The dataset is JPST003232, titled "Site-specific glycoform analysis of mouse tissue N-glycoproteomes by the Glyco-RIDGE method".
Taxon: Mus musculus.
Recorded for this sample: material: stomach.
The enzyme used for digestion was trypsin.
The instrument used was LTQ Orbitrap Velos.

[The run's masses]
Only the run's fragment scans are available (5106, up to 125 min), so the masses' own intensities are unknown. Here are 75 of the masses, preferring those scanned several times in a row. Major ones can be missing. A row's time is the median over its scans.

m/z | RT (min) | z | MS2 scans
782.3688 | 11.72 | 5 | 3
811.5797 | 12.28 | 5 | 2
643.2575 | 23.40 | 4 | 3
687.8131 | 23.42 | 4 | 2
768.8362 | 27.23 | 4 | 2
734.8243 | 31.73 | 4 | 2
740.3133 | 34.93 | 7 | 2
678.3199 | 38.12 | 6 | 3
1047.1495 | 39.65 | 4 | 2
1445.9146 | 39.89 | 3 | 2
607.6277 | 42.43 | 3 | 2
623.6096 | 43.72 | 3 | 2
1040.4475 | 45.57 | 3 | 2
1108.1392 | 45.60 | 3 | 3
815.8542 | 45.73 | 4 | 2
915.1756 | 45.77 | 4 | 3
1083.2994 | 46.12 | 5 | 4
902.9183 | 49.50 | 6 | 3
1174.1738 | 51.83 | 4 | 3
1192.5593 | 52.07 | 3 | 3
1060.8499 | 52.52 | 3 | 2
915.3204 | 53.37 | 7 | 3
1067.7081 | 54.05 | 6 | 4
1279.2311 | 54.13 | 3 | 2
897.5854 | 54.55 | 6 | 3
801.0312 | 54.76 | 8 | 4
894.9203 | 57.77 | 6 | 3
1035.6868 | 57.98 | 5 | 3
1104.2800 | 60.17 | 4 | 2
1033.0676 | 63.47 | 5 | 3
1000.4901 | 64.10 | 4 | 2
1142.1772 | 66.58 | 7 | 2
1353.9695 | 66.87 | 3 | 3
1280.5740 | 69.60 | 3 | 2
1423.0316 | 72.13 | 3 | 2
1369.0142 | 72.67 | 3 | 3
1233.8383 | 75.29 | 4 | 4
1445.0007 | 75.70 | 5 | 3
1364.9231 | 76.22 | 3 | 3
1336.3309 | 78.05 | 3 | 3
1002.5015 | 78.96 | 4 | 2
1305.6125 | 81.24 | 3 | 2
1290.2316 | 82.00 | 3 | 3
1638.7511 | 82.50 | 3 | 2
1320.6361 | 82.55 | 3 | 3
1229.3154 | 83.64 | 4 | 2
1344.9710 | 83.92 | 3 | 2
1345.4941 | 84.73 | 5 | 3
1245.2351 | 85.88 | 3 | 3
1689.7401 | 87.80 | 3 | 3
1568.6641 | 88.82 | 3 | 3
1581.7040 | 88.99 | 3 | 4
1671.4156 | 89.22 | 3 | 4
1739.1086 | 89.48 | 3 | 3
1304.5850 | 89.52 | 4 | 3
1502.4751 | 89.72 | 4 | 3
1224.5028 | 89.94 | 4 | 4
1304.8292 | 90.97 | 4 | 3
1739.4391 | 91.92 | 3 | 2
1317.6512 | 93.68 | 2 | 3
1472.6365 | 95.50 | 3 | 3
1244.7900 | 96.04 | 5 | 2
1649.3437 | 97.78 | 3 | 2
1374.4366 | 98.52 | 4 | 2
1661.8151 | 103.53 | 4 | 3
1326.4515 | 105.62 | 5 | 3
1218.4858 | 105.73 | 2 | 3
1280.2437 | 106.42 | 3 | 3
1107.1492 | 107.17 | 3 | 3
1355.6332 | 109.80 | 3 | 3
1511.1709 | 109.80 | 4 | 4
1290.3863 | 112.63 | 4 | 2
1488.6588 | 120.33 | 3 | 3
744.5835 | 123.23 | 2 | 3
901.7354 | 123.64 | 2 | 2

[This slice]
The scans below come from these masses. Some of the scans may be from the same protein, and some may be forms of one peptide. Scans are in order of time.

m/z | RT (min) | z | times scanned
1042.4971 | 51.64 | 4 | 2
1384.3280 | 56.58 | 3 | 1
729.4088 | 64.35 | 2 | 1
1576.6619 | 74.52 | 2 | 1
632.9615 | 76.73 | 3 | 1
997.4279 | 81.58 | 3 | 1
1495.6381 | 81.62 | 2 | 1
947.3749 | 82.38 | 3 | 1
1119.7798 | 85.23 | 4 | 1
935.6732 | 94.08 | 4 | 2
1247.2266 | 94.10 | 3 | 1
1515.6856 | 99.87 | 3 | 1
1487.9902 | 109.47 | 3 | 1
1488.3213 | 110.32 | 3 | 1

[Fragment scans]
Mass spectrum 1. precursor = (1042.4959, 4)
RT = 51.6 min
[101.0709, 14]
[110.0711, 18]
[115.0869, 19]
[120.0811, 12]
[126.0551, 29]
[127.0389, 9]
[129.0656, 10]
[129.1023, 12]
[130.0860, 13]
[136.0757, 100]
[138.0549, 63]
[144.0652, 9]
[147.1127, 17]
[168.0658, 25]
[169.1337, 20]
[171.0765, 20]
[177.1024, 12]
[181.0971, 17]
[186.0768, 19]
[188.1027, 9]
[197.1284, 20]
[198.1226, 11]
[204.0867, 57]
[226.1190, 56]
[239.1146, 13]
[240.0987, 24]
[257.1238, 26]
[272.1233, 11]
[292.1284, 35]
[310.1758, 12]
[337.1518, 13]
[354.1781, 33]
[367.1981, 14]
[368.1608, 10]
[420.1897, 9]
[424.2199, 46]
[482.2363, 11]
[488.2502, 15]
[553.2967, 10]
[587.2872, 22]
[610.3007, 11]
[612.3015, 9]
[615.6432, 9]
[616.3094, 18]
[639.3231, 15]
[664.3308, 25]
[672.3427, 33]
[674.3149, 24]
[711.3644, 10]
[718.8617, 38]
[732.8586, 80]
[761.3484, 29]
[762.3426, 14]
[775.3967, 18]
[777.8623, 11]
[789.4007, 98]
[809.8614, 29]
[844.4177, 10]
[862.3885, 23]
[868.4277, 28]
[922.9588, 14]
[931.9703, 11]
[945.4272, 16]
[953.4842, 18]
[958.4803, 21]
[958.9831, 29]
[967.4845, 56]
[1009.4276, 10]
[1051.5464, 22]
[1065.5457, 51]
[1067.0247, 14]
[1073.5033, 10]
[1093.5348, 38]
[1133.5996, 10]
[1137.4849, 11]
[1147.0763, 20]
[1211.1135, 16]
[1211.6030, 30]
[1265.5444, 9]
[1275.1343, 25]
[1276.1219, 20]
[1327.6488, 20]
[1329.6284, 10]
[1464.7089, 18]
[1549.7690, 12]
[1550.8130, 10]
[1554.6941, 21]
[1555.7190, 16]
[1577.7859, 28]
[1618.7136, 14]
ID: RPTEQQQPQPHHIPTSAPVYQQPQQQQM[Oxidation]TSSYGGYK (prob. 0.99)
Source protein: LIM and SH3 domain protein 1 (Lasp1, Q61792)
Fragment ions: 147.1127 y1 | 310.1758 y2 | 367.1981 y3 | 424.2199 y4 | 587.2872 y5 | 674.3149 y6 | 761.3484 y7 | 862.3885 y8 | 1009.4276 y9 | 1137.4849 y10 | 1265.5444 y11 | 1618.7136 y14 | 809.8614 y14²⁺ | 868.4277 b7 | 1093.5348 b9 | 1327.6488 b11 | 664.3308 b11²⁺ | 1464.7089 b12 | 732.8586 b12²⁺ | 1577.7859 b13 | 789.4007 b13²⁺ | 931.9703 b16²⁺ | 967.4845 b17²⁺ | 1065.5457 b19²⁺ | 1147.0763 b20²⁺ | 1211.1135 b21²⁺ | 1275.1343 b22²⁺ | 129.1023 y1-H2O | 130.0860 y1-NH3 | 945.4272 y9-CH4SO | 777.8623 y14-CH4SO²⁺ | 922.9588 b16-H2O²⁺ | 958.4803 b17-H2O²⁺ | 169.1337 int(PV-CO) | 197.1284 int(PV) | 198.1226 int(QP-CO) | 226.1190 int(QP) | 257.1238 int(QQ) | 292.1284 int(YQ) | 354.1781 int(QQP) | 420.1897 int(YQQ) | 482.2363 int(QQQP) | 488.2502 int(PVYQ) | 553.2967 int(PTSAPV) | 616.3094 int(PVYQQ) | 101.0709 immonium Q | 110.0711 immonium H | 136.0757 immonium Y | 958.9831 b17-H2O²⁺+i

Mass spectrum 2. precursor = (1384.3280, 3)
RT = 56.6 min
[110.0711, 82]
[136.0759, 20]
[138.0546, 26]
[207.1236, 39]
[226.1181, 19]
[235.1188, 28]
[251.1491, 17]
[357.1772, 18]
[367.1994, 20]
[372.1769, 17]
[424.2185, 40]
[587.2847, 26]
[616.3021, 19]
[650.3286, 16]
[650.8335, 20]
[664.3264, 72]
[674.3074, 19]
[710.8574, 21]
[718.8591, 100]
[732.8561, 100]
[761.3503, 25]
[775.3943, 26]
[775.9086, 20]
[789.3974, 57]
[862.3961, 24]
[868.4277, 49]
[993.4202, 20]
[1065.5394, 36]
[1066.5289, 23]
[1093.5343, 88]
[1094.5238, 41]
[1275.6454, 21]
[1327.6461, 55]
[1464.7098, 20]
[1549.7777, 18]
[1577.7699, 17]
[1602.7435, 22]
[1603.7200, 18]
Against scan 1, the neutral mass is about 15.99 Da lighter. Shared peaks include that scan's b13²⁺, b19²⁺, y3, y4, y5, y6, y7 and y8. Moved by the same mass: scan 1's y9 to 993.4202, y14 to 1602.7435.
ID: RPTEQQQPQPHHIPTSAPVYQQPQQQQMTSSYGGYK (prob. 0.90)
Source protein: LIM and SH3 domain protein 1 (Lasp1, Q61792)
Fragment ions: 367.1994 y3 | 424.2185 y4 | 587.2847 y5 | 674.3074 y6 | 761.3503 y7 | 862.3961 y8 | 993.4202 y9 | 1602.7435 y14 | 868.4277 b7 | 1093.5343 b9 | 1327.6461 b11 | 664.3264 b11²⁺ | 1464.7098 b12 | 732.8561 b12²⁺ | 1577.7699 b13 | 789.3974 b13²⁺ | 1065.5394 b19²⁺ | 372.1769 y7-H2O²⁺ | 207.1236 int(PH-CO) | 226.1181 int(QP) | 235.1188 int(PH) | 251.1491 int(HI) | 357.1772 int(PTSA) | 110.0711 immonium H | 136.0759 immonium Y

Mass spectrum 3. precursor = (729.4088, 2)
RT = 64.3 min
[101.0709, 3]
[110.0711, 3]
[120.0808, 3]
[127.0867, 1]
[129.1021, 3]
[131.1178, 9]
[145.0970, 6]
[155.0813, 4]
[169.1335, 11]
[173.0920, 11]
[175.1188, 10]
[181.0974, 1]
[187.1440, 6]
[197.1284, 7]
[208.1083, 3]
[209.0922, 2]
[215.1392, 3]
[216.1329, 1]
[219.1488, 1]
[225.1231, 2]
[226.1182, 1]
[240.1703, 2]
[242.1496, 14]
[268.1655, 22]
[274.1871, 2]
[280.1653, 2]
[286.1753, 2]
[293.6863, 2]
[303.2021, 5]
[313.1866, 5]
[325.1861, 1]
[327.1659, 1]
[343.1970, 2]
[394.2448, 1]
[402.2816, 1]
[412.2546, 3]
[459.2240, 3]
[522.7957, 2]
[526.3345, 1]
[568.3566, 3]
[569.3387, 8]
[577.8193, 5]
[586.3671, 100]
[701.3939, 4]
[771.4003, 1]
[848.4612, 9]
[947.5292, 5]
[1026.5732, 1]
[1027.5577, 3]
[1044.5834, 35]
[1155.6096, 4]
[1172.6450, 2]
ID: ATIQPVFDPSKVR (prob. 0.99)
Source protein: Filamin-C (Flnc, Q8VHX6)
Fragment ions: 175.1188 y1 | 274.1871 y2 | 402.2816 y3 | 586.3671 y5 | 701.3939 y6 | 848.4612 y7 | 947.5292 y8 | 1044.5834 y9 | 522.7957 y9²⁺ | 1172.6450 y10 | 173.0920 b2 | 286.1753 b3 | 568.3566 y5-H2O | 569.3387 y5-NH3 | 1026.5732 y9-H2O | 1027.5577 y9-NH3 | 1155.6096 y10-NH3 | 577.8193 y10-H2O²⁺ | 155.0813 b2-H2O | 268.1655 b3-H2O | 145.0970 a2 | 169.1335 int(PV-CO) | 187.1440 int(TI-CO) | 197.1284 int(PV) | 215.1392 int(TI) | 216.1329 int(SK) | 226.1182 int(QP) | 242.1496 int(IQ) | 313.1866 int(PSK) | 325.1861 int(QPV) | 343.1970 int(TIQ) | 412.2546 int(PSKV) | 459.2240 int(PVFD) | 101.0709 immonium Q | 120.0808 immonium F

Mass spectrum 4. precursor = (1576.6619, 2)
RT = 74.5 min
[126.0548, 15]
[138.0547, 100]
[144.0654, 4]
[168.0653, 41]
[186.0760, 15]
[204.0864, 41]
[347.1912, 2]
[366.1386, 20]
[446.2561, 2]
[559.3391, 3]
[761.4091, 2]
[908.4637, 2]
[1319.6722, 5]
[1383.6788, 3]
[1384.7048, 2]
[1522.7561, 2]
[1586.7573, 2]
ID: NM[Oxidation]TLFSDLVAEK plus an N-glycan near 1769 Da; its composition is open (prob. 0.90)
Source protein: Collagen alpha-2(VI) chain (Col6a2, Q02788)
Fragment ions: 347.1912 y3 | 446.2561 y4 | 559.3391 y5 | 908.4637 y8 | 138.0547 HexNAc fragment oxonium | 144.0654 HexNAc fragment oxonium | 168.0653 HexNAc-2H2O oxonium | 186.0760 HexNAc-H2O oxonium | 204.0864 HexNAc oxonium | 366.1386 HexHexNAc oxonium | 1383.6788 Y0 | 1586.7573 Y1

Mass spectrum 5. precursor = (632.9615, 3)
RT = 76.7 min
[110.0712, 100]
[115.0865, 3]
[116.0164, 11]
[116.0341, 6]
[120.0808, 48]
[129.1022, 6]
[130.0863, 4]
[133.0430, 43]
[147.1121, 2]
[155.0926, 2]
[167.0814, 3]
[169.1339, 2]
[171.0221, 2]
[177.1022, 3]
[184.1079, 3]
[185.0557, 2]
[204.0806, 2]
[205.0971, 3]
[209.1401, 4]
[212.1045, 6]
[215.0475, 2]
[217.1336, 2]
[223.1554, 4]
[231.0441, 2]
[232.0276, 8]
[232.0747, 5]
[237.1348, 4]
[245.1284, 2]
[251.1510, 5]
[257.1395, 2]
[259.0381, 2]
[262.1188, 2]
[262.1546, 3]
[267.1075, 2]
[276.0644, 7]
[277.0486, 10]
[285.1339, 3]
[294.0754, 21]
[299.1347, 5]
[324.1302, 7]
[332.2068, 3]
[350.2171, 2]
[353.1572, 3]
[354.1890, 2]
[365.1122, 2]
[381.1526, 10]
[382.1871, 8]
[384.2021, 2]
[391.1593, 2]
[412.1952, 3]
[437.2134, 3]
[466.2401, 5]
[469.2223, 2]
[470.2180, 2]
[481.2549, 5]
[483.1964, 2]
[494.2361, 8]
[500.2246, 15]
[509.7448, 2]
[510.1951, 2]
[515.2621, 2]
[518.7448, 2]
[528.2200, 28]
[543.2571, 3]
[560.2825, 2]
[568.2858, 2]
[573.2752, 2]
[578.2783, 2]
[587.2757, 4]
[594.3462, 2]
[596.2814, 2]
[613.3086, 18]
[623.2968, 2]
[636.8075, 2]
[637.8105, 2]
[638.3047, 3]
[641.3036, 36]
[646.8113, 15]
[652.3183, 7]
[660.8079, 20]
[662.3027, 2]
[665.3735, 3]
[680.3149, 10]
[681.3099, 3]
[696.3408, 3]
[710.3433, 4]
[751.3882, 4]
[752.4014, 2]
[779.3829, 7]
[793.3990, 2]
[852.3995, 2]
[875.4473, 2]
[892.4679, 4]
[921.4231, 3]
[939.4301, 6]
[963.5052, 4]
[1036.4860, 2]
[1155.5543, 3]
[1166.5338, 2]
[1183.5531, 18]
ID: FGGEHIPNSPFHVLAC[Carbamidomethyl]D (prob. 0.99)
Source protein: Filamin-C (Flnc, Q8VHX6)
Fragment ions: 294.0754 y2 | 365.1122 y3 | 205.0971 b2 | 262.1188 b3 | 391.1593 b4 | 528.2200 b5 | 641.3036 b6 | 852.3995 b8 | 939.4301 b9 | 470.2180 b9²⁺ | 1036.4860 b10 | 518.7448 b10²⁺ | 1183.5531 b11 | 660.8079 b12²⁺ | 710.3433 b13²⁺ | 116.0341 y1-H2O | 276.0644 y2-H2O | 623.2968 b6-H2O | 921.4231 b9-H2O | 509.7448 b10-H2O²⁺ | 1166.5338 b11-NH3 | 793.3990 b15-H2O²⁺ | 177.1022 a2 | 500.2246 a5 | 613.3086 a6 | 1155.5543 a11 | 184.1079 int(PN-CO) | 204.0806 int(AC[Carbamidomethyl]-CO) | 209.1401 int(HV-CO) | 212.1045 int(PN) | 217.1336 int(PF-CO) | 223.1554 int(HI-CO) | 232.0747 int(AC[Carbamidomethyl]) | 237.1348 int(HV) | 245.1284 int(PF) | 251.1510 int(HI) | 257.1395 int(FH-CO) | 267.1075 int(EH) | 285.1339 int(FH) | 299.1347 int(PNS) | 324.1302 int(GEH) | 350.2171 int(HVL) | 381.1526 int(GGEH) | 382.1871 int(PFH) | 384.2021 int(FHV) | 437.2134 int(GEHI) | 469.2223 int(SPFH) | 481.2549 int(PFHV) | 543.2571 int(PNSPF) | 665.3735 int(PFHVLA) | 680.3149 int(PNSPFH) | 110.0712 immonium H | 120.0808 immonium F | 133.0430 immonium C(cam)

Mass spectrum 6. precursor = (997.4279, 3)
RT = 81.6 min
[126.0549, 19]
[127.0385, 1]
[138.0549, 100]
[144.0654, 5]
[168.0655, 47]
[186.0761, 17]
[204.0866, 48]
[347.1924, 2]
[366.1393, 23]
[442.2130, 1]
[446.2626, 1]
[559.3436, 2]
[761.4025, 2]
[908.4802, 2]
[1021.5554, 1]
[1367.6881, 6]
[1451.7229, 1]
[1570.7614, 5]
ID: N[Glycan:HexNAc4Hex5]MTLFSDLVAEK (prob. 0.90)
Source protein: Collagen alpha-2(VI) chain (Col6a2, Q02788)
Fragment ions: 347.1924 y3 | 446.2626 y4 | 559.3436 y5 | 761.4025 y7 | 908.4802 y8 | 1021.5554 y9 | 442.2130 b4-H2O | 138.0549 HexNAc fragment oxonium | 144.0654 HexNAc fragment oxonium | 168.0655 HexNAc-2H2O oxonium | 186.0761 HexNAc-H2O oxonium | 204.0866 HexNAc oxonium | 366.1393 HexHexNAc oxonium | 1367.6881 Y0 | 1570.7614 Y1

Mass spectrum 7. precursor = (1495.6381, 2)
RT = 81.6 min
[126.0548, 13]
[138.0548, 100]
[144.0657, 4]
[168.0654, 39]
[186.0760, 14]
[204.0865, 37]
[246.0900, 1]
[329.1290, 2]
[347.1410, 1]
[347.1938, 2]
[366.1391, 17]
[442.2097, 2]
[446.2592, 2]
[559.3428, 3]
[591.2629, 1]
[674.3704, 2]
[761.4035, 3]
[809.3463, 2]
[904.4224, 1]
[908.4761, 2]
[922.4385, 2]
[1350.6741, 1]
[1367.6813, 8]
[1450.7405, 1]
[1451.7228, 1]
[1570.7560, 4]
ID: N[Glycan:HexNAc4Hex5]MTLFSDLVAEK (prob. 0.90)
Source protein: Collagen alpha-2(VI) chain (Col6a2, Q02788)
Fragment ions: 347.1938 y3 | 446.2592 y4 | 559.3428 y5 | 674.3704 y6 | 761.4035 y7 | 908.4761 y8 | 246.0900 b2 | 347.1410 b3 | 809.3463 b7 | 922.4385 b8 | 329.1290 b3-H2O | 442.2097 b4-H2O | 904.4224 b8-H2O | 138.0548 HexNAc fragment oxonium | 144.0657 HexNAc fragment oxonium | 168.0654 HexNAc-2H2O oxonium | 186.0760 HexNAc-H2O oxonium | 204.0865 HexNAc oxonium | 366.1391 HexHexNAc oxonium | 1367.6813 Y0 | 1570.7560 Y1

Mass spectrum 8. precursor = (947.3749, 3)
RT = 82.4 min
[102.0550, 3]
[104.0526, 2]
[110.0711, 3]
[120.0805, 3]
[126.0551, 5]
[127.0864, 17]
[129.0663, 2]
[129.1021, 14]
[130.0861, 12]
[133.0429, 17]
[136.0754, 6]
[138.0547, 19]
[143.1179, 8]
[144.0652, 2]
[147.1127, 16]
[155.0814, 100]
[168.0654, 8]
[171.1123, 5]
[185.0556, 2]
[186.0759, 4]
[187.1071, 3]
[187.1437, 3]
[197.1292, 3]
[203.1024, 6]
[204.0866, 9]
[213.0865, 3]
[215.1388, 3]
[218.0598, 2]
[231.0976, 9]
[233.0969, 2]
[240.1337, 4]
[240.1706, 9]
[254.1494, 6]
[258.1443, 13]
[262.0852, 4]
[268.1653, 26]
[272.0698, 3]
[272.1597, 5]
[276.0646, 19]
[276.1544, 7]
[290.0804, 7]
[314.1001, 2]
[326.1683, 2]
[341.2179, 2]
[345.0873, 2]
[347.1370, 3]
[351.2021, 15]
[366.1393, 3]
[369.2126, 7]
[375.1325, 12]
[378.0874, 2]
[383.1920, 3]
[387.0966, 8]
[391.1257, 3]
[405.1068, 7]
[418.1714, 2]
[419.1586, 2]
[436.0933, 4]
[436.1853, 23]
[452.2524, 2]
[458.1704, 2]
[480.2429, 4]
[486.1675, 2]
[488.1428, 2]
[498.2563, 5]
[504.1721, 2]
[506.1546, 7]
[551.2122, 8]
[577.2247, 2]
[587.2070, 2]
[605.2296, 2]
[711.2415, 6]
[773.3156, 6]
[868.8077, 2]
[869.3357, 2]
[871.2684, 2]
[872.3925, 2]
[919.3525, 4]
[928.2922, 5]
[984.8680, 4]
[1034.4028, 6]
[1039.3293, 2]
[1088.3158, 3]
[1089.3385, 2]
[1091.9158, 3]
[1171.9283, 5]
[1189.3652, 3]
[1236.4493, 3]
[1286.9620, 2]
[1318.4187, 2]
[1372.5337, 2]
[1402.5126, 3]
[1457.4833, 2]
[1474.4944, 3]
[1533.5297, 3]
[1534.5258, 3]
ID: PGLTEC[Carbamidomethyl]DVMTYVRETC[Carbamidomethyl]GC[Carbamidomethyl]C[Carbamidomethyl]DC[Carbamidomethyl]EK (prob. 0.99)
Source protein: Collagen alpha-2(VI) chain (Col6a2, Q02788)
Fragment ions: 147.1127 y1 | 276.1544 y2 | 436.1853 y3 | 551.2122 y4 | 711.2415 y5 | 871.2684 y6 | 928.2922 y7 | 1088.3158 y8 | 1189.3652 y9 | 1318.4187 y10 | 1474.4944 y11 | 919.3525 y14²⁺ | 984.8680 y15²⁺ | 1034.4028 y16²⁺ | 1091.9158 y17²⁺ | 1171.9283 y18²⁺ | 1236.4493 y19²⁺ | 1286.9620 y20²⁺ | 155.0814 b2 | 268.1653 b3 | 369.2126 b4 | 498.2563 b5 | 773.3156 b7 | 872.3925 b8 | 129.1021 y1-H2O | 130.0861 y1-NH3 | 258.1443 y2-H2O | 418.1714 y3-H2O | 419.1586 y3-NH3 | 1457.4833 y11-NH3 | 351.2021 b4-H2O | 480.2429 b5-H2O | 127.0864 a2 | 240.1706 a3 | 341.2179 a4 | 143.1179 int(GL-CO) | 171.1123 int(GL) | 187.1437 int(LT-CO) | 197.1292 int(LT-H2O) | 203.1024 int(TE-CO) | 213.0865 int(TE-H2O) | 215.1388 int(LT) | 218.0598 int(C[Carbamidomethyl]G) | 231.0976 int(TE) | 233.0969 int(MT) | 254.1494 int(GLT-H2O) | 262.0852 int(TC[Carbamidomethyl]) | 272.0698 int(EC[Carbamidomethyl]-H2O) | 272.1597 int(GLT) | 276.0646 int(C[Carbamidomethyl]D) | 290.0804 int(EC[Carbamidomethyl]) | 375.1325 int(C[Carbamidomethyl]DV) | 378.0874 int(C[Carbamidomethyl]GC[Carbamidomethyl]) | 387.0966 int(EC[Carbamidomethyl]D-H2O) | 391.1257 int(TEC[Carbamidomethyl]) | 405.1068 int(EC[Carbamidomethyl]D) | 436.0933 int(C[Carbamidomethyl]C[Carbamidomethyl]D) | 504.1721 int(EC[Carbamidomethyl]DV) | 506.1546 int(TEC[Carbamidomethyl]D) | 102.0550 immonium E | 104.0526 immonium M | 133.0429 immonium C(cam) | 136.0754 immonium Y

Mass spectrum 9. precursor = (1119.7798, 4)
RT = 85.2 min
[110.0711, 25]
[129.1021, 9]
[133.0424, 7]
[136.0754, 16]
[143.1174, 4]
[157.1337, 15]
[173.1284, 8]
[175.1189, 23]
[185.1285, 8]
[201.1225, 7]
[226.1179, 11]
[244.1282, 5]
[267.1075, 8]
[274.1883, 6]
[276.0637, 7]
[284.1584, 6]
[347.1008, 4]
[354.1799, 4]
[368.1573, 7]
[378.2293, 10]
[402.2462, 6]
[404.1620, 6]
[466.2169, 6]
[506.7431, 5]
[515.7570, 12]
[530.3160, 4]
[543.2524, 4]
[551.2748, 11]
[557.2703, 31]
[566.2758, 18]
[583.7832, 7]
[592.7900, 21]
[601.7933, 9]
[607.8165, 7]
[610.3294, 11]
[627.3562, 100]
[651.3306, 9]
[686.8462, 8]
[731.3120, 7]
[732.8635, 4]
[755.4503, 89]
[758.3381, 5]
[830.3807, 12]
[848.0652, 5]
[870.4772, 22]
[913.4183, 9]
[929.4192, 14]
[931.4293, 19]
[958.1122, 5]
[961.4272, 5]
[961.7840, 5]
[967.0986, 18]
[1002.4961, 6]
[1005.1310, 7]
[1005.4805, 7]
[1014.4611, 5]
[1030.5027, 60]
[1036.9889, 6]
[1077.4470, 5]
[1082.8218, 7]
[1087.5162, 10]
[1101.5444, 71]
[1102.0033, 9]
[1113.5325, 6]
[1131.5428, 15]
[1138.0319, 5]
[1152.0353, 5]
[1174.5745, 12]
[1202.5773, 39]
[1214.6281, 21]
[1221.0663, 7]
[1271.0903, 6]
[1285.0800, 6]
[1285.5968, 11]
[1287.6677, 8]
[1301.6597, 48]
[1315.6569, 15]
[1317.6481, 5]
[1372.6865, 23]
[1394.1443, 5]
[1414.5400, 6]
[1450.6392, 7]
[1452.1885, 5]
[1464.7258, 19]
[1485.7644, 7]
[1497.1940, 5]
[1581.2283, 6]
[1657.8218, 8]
ID: ALC[Carbamidomethyl]DRDVTVTAIGIGDMFHETHESENLYSIAC[Carbamidomethyl]DKPQQVR (prob. 0.99)
Source protein: Collagen alpha-2(VI) chain (Col6a2, Q02788)
Fragment ions: 175.1189 y1 | 274.1883 y2 | 402.2462 y3 | 627.3562 y5 | 755.4503 y6 | 378.2293 y6²⁺ | 870.4772 y7 | 1101.5444 y9 | 551.2748 y9²⁺ | 1214.6281 y10 | 607.8165 y10²⁺ | 1301.6597 y11 | 651.3306 y11²⁺ | 1464.7258 y12 | 732.8635 y12²⁺ | 1087.5162 y18²⁺ | 1138.0319 y19²⁺ | 1271.0903 y21²⁺ | 1581.2283 y27²⁺ | 185.1285 b2 | 731.3120 b6 | 830.3807 b7 | 931.4293 b8 | 466.2169 b8²⁺ | 1030.5027 b9 | 515.7570 b9²⁺ | 1131.5428 b10 | 566.2758 b10²⁺ | 1202.5773 b11 | 601.7933 b11²⁺ | 1315.6569 b12 | 1372.6865 b13 | 686.8462 b13²⁺ | 1485.7644 b14 | 1657.8218 b16 | 1036.9889 b19²⁺ | 1152.0353 b21²⁺ | 1285.0800 b23²⁺ | 967.0986 b26³⁺ | 610.3294 y5-NH3 | 913.4183 b8-H2O | 506.7431 b9-H2O²⁺ | 1113.5325 b10-H2O | 557.2703 b10-H2O²⁺ | 592.7900 b11-H2O²⁺ | 157.1337 a2 | 1002.4961 a9 | 1287.6677 a12 | 173.1284 int(VT-CO) | 201.1225 int(VT) | 226.1179 int(PQ) | 244.1282 int(DK) | 267.1075 int(HE) | 276.0637 int(C[Carbamidomethyl]D) | 347.1008 int(AC[Carbamidomethyl]D) | 368.1573 int(HET) | 404.1620 int(C[Carbamidomethyl]DK) | 110.0711 immonium H | 133.0424 immonium C(cam) | 136.0754 immonium Y

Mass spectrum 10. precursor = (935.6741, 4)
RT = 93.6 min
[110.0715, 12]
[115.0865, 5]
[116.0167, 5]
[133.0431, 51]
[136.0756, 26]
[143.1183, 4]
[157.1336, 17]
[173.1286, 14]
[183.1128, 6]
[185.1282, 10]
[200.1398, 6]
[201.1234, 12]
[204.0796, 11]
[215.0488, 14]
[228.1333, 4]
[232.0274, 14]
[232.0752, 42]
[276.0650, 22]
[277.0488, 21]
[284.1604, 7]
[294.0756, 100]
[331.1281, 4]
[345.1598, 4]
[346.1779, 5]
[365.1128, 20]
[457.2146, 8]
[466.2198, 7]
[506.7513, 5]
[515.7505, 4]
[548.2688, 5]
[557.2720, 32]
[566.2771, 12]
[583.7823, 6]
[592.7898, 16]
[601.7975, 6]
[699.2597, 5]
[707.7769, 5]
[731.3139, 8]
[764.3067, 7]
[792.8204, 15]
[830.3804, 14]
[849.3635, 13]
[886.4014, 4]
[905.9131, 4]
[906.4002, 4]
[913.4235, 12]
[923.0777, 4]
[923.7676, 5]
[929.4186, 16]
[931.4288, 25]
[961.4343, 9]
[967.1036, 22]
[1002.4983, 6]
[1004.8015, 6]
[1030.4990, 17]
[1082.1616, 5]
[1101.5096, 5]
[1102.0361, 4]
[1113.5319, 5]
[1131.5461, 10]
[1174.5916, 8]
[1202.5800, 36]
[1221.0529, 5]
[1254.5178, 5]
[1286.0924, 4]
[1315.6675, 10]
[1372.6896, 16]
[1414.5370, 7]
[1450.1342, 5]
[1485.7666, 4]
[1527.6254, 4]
Compared with scan 9, the neutral mass is about 736.42 Da lighter. Shared peaks include scan 9's b10, b10²⁺, b11, b11²⁺, b12, b13, b14 and b26³⁺. Moved by the same mass: scan 9's y9 to 365.1128 (y3 here).
ID: ALC[Carbamidomethyl]DRDVTVTAIGIGDMFHETHESENLYSIAC[Carbamidomethyl]D (prob. 0.99)
Source protein: Collagen alpha-2(VI) chain (Col6a2, Q02788)
Fragment ions: 294.0756 y2 | 365.1128 y3 | 185.1282 b2 | 345.1598 b3 | 731.3139 b6 | 830.3804 b7 | 931.4288 b8 | 466.2198 b8²⁺ | 1030.4990 b9 | 515.7505 b9²⁺ | 1131.5461 b10 | 566.2771 b10²⁺ | 1202.5800 b11 | 601.7975 b11²⁺ | 1315.6675 b12 | 1372.6896 b13 | 1485.7666 b14 | 1101.5096 b20²⁺ | 967.1036 b26³⁺ | 1004.8015 b27³⁺ | 276.0650 y2-H2O | 913.4235 b8-H2O | 457.2146 b8-H2O²⁺ | 506.7513 b9-H2O²⁺ | 1113.5319 b10-H2O | 557.2720 b10-H2O²⁺ | 592.7898 b11-H2O²⁺ | 157.1336 a2 | 1002.4983 a9 | 1174.5916 a11 | 173.1286 int(VT-CO) | 183.1128 int(VT-H2O) | 200.1398 int(NL-CO) | 201.1234 int(VT) | 204.0796 int(AC[Carbamidomethyl]-CO) | 228.1333 int(NL) | 232.0752 int(AC[Carbamidomethyl]) | 110.0715 immonium H | 133.0431 immonium C(cam) | 136.0756 immonium Y

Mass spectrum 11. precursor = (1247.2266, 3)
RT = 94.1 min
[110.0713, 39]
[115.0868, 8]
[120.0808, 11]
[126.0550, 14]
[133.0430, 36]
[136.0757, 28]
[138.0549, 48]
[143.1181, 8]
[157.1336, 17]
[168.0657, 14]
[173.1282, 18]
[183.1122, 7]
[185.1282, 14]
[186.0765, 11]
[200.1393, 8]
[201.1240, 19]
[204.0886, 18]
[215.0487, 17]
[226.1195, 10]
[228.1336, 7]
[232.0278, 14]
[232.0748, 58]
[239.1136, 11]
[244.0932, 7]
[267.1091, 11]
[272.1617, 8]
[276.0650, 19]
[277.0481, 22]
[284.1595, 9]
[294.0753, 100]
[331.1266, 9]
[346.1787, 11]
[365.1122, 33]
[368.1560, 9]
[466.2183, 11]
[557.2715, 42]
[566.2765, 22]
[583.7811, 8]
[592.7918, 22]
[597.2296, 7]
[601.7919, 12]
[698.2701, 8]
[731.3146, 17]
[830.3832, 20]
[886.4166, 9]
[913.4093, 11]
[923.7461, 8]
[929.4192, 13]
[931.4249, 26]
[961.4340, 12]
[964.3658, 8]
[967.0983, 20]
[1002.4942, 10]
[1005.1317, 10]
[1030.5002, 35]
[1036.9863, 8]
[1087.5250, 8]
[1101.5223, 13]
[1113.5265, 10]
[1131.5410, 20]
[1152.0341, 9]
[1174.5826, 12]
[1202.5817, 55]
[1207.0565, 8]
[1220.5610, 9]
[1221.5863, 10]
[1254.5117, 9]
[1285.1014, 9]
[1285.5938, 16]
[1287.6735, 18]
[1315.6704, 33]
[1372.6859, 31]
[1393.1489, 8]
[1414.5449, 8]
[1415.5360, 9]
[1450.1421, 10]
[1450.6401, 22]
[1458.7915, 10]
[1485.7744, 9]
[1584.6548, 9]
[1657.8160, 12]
Same neutral mass as scan 10, at another charge and at about the same time. The peaks in common include scan 10's b11, b11²⁺, b12, b13, b14, b20²⁺, y2 and y3.
ID: ALC[Carbamidomethyl]DRDVTVTAIGIGDMFHETHESENLYSIAC[Carbamidomethyl]D (prob. 0.99)
Source protein: Collagen alpha-2(VI) chain (Col6a2, Q02788)
Fragment ions: 294.0753 y2 | 365.1122 y3 | 185.1282 b2 | 731.3146 b6 | 830.3832 b7 | 931.4249 b8 | 466.2183 b8²⁺ | 1030.5002 b9 | 1131.5410 b10 | 566.2765 b10²⁺ | 1202.5817 b11 | 601.7919 b11²⁺ | 1315.6704 b12 | 1372.6859 b13 | 1485.7744 b14 | 1657.8160 b16 | 1036.9863 b19²⁺ | 1101.5223 b20²⁺ | 1152.0341 b21²⁺ | 1220.5610 b22²⁺ | 1285.1014 b23²⁺ | 1393.1489 b25²⁺ | 1450.1421 b26²⁺ | 276.0650 y2-H2O | 913.4093 b8-H2O | 1113.5265 b10-H2O | 557.2715 b10-H2O²⁺ | 592.7918 b11-H2O²⁺ | 886.4166 b17-NH3²⁺ | 157.1336 a2 | 1174.5826 a11 | 1287.6735 a12 | 173.1282 int(VT-CO) | 183.1122 int(VT-H2O) | 200.1393 int(NL-CO) | 201.1240 int(VT) | 228.1336 int(NL) | 232.0748 int(AC[Carbamidomethyl]) | 239.1136 int(TH) | 244.0932 int(EN) | 267.1091 int(HE) | 272.1617 int(VTA) | 331.1266 int(SEN) | 368.1560 int(HET) | 110.0713 immonium H | 120.0808 immonium F | 133.0430 immonium C(cam) | 136.0757 immonium Y | 1285.5938 b23²⁺+i | 1450.6401 b26²⁺+i

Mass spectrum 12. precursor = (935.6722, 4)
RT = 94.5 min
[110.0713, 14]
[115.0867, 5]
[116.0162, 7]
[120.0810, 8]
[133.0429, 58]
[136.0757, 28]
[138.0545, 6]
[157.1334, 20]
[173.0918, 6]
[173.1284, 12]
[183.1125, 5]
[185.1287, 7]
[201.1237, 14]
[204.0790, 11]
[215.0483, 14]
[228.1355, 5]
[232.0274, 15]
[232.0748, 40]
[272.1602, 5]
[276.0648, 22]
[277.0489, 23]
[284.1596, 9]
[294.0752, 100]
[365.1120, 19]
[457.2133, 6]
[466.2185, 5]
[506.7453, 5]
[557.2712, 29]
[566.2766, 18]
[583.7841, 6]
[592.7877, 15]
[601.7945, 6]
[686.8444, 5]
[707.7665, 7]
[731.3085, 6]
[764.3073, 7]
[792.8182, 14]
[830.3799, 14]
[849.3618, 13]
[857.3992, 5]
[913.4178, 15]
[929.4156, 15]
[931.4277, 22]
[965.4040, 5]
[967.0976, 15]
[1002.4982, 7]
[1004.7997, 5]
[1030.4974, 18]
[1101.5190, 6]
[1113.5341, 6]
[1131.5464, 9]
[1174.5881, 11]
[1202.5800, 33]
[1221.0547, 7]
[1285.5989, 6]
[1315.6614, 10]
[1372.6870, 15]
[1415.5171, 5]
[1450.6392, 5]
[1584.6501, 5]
Same neutral mass as scan 11, at another charge and at about the same time. Recurring here: that scan's b10²⁺, b11, b11²⁺, b12, b13, b20²⁺, y2 and y3.
ID: ALC[Carbamidomethyl]DRDVTVTAIGIGDMFHETHESENLYSIAC[Carbamidomethyl]D (prob. 0.90)
Source protein: Collagen alpha-2(VI) chain (Col6a2, Q02788)
Fragment ions: 294.0752 y2 | 365.1120 y3 | 185.1287 b2 | 731.3085 b6 | 830.3799 b7 | 931.4277 b8 | 466.2185 b8²⁺ | 1030.4974 b9 | 1131.5464 b10 | 566.2766 b10²⁺ | 1202.5800 b11 | 601.7945 b11²⁺ | 1315.6614 b12 | 1372.6870 b13 | 686.8444 b13²⁺ | 1101.5190 b20²⁺ | 967.0976 b26³⁺ | 1004.7997 b27³⁺ | 276.0648 y2-H2O | 913.4178 b8-H2O | 457.2133 b8-H2O²⁺ | 506.7453 b9-H2O²⁺ | 1113.5341 b10-H2O | 557.2712 b10-H2O²⁺ | 592.7877 b11-H2O²⁺ | 157.1334 a2 | 1002.4982 a9 | 1174.5881 a11 | 173.0918 int(TA) | 173.1284 int(VT-CO) | 183.1125 int(VT-H2O) | 201.1237 int(VT) | 204.0790 int(AC[Carbamidomethyl]-CO) | 228.1355 int(NL) | 232.0748 int(AC[Carbamidomethyl]) | 272.1602 int(VTA) | 110.0713 immonium H | 120.0810 immonium F | 133.0429 immonium C(cam) | 136.0757 immonium Y

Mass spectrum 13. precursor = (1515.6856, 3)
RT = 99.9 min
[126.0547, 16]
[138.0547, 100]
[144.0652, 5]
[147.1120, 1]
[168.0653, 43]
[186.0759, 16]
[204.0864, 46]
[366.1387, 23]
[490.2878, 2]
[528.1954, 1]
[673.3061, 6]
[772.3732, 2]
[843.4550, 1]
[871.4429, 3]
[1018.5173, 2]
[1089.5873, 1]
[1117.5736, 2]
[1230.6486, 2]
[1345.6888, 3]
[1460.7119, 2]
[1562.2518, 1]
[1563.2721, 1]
ID: RC[Carbamidomethyl]GALDVVFVIDSSESIGYTN[Glycan:HexNAc4Hex5]FTLEK with an M+2 precursor (prob. 0.90)
Source protein: Collagen alpha-2(VI) chain (Col6a2, Q02788)
Fragment ions: 147.1120 y1 | 490.2878 y4 | 673.3061 b6 | 772.3732 b7 | 871.4429 b8 | 1018.5173 b9 | 1117.5736 b10 | 1345.6888 b12 | 1089.5873 a10 | 138.0547 HexNAc fragment oxonium | 144.0652 HexNAc fragment oxonium | 168.0653 HexNAc-2H2O oxonium | 186.0759 HexNAc-H2O oxonium | 204.0864 HexNAc oxonium | 366.1387 HexHexNAc oxonium | 528.1954 Hex2HexNAc oxonium | 1460.7119 Y0²⁺ | 1562.2518 Y1²⁺

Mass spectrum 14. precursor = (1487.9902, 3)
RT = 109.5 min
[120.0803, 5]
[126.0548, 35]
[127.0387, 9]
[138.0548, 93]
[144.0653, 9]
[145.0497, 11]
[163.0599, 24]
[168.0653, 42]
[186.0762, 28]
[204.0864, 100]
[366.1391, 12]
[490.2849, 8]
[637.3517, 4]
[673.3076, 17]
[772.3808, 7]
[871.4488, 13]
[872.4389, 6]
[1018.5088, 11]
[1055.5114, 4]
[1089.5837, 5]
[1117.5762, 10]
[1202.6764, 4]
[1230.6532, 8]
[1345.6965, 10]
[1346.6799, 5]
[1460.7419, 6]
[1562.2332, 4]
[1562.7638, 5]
ID: RC[Carbamidomethyl]GALDVVFVIDSSESIGYTN[Glycan:HexNAc2Hex7]FTLEK with an M+1 precursor (prob. 0.90)
Source protein: Collagen alpha-2(VI) chain (Col6a2, Q02788)
Fragment ions: 490.2849 y4 | 637.3517 y5 | 673.3076 b6 | 772.3808 b7 | 871.4488 b8 | 1018.5088 b9 | 1117.5762 b10 | 1230.6532 b11 | 1345.6965 b12 | 1055.5114 y9-NH3 | 1089.5837 a10 | 138.0548 HexNAc fragment oxonium | 144.0653 HexNAc fragment oxonium | 168.0653 HexNAc-2H2O oxonium | 186.0762 HexNAc-H2O oxonium | 204.0864 HexNAc oxonium | 366.1391 HexHexNAc oxonium | 1460.7419 Y0²⁺ | 1562.2332 Y1²⁺ | 120.0803 immonium F

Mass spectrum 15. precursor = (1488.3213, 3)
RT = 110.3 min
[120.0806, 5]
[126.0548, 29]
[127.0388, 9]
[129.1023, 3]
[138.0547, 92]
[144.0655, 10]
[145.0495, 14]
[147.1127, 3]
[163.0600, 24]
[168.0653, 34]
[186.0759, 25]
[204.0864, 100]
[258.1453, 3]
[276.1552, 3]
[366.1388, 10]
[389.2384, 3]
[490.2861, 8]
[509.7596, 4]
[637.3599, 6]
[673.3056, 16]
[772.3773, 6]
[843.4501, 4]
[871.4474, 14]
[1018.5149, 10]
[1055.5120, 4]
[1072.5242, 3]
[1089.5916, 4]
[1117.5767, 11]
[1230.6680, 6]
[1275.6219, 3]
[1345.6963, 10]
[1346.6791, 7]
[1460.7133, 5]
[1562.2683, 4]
ID: RC[Carbamidomethyl]GALDVVFVIDSSESIGYTN[Glycan:HexNAc2Hex7]FTLEK with an M+2 precursor (prob. 0.90)
Source protein: Collagen alpha-2(VI) chain (Col6a2, Q02788)
Fragment ions: 147.1127 y1 | 276.1552 y2 | 389.2384 y3 | 490.2861 y4 | 637.3599 y5 | 1072.5242 y9 | 673.3056 b6 | 772.3773 b7 | 871.4474 b8 | 1018.5149 b9 | 509.7596 b9²⁺ | 1117.5767 b10 | 1230.6680 b11 | 1345.6963 b12 | 129.1023 y1-H2O | 258.1453 y2-H2O | 1055.5120 y9-NH3 | 843.4501 a8 | 1089.5916 a10 | 138.0547 HexNAc fragment oxonium | 144.0655 HexNAc fragment oxonium | 168.0653 HexNAc-2H2O oxonium | 186.0759 HexNAc-H2O oxonium | 204.0864 HexNAc oxonium | 366.1388 HexHexNAc oxonium | 1460.7133 Y0²⁺ | 1562.2683 Y1²⁺ | 120.0806 immonium F

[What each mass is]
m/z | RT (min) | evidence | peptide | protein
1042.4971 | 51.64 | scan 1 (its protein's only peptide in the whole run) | RPTEQQQPQPHHIPTSAPVYQQPQQQQM[Oxidation]TSSYGGYK | Lasp1 (rests on one peptide)
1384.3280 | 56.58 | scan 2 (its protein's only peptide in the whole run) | RPTEQQQPQPHHIPTSAPVYQQPQQQQMTSSYGGYK | Lasp1 (rests on one peptide)
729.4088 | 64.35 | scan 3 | ATIQPVFDPSKVR | Flnc
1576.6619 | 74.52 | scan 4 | NM[Oxidation]TLFSDLVAEK carrying about 1769 Da of N-glycan of unsettled composition | Col6a2
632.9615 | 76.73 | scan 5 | FGGEHIPNSPFHVLAC[Carbamidomethyl]D | Flnc
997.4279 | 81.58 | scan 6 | N[Glycan:HexNAc4Hex5]MTLFSDLVAEK | Col6a2
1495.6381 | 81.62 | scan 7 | N[Glycan:HexNAc4Hex5]MTLFSDLVAEK | Col6a2
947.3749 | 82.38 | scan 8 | PGLTEC[Carbamidomethyl]DVMTYVRETC[Carbamidomethyl]GC[Carbamidomethyl]C[Carbamidomethyl]DC[Carbamidomethyl]EK | Col6a2
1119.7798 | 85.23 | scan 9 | ALC[Carbamidomethyl]DRDVTVTAIGIGDMFHETHESENLYSIAC[Carbamidomethyl]DKPQQVR | Col6a2
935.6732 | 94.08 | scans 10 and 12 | ALC[Carbamidomethyl]DRDVTVTAIGIGDMFHETHESENLYSIAC[Carbamidomethyl]D | Col6a2
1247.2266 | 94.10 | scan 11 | ALC[Carbamidomethyl]DRDVTVTAIGIGDMFHETHESENLYSIAC[Carbamidomethyl]D | Col6a2
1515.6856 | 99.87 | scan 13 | RC[Carbamidomethyl]GALDVVFVIDSSESIGYTN[Glycan:HexNAc4Hex5]FTLEK with an M+2 precursor | Col6a2
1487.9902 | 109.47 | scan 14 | RC[Carbamidomethyl]GALDVVFVIDSSESIGYTN[Glycan:HexNAc2Hex7]FTLEK with an M+1 precursor | Col6a2
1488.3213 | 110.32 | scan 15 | RC[Carbamidomethyl]GALDVVFVIDSSESIGYTN[Glycan:HexNAc2Hex7]FTLEK with an M+2 precursor | Col6a2

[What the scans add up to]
- Scans 3 and 5: 2 peptides of Filamin-C (Flnc, Q8VHX6). These scans cover residues 1148-1160 and 1721-1737 of its 2726 residues.
- Scans 4, 6, 7, 8, 9, 10, 11, 12, 13, 14 and 15: 5 peptides of Collagen alpha-2(VI) chain (Col6a2, Q02788). These scans cover residues 602-650 and 761-811 of its 1034 residues.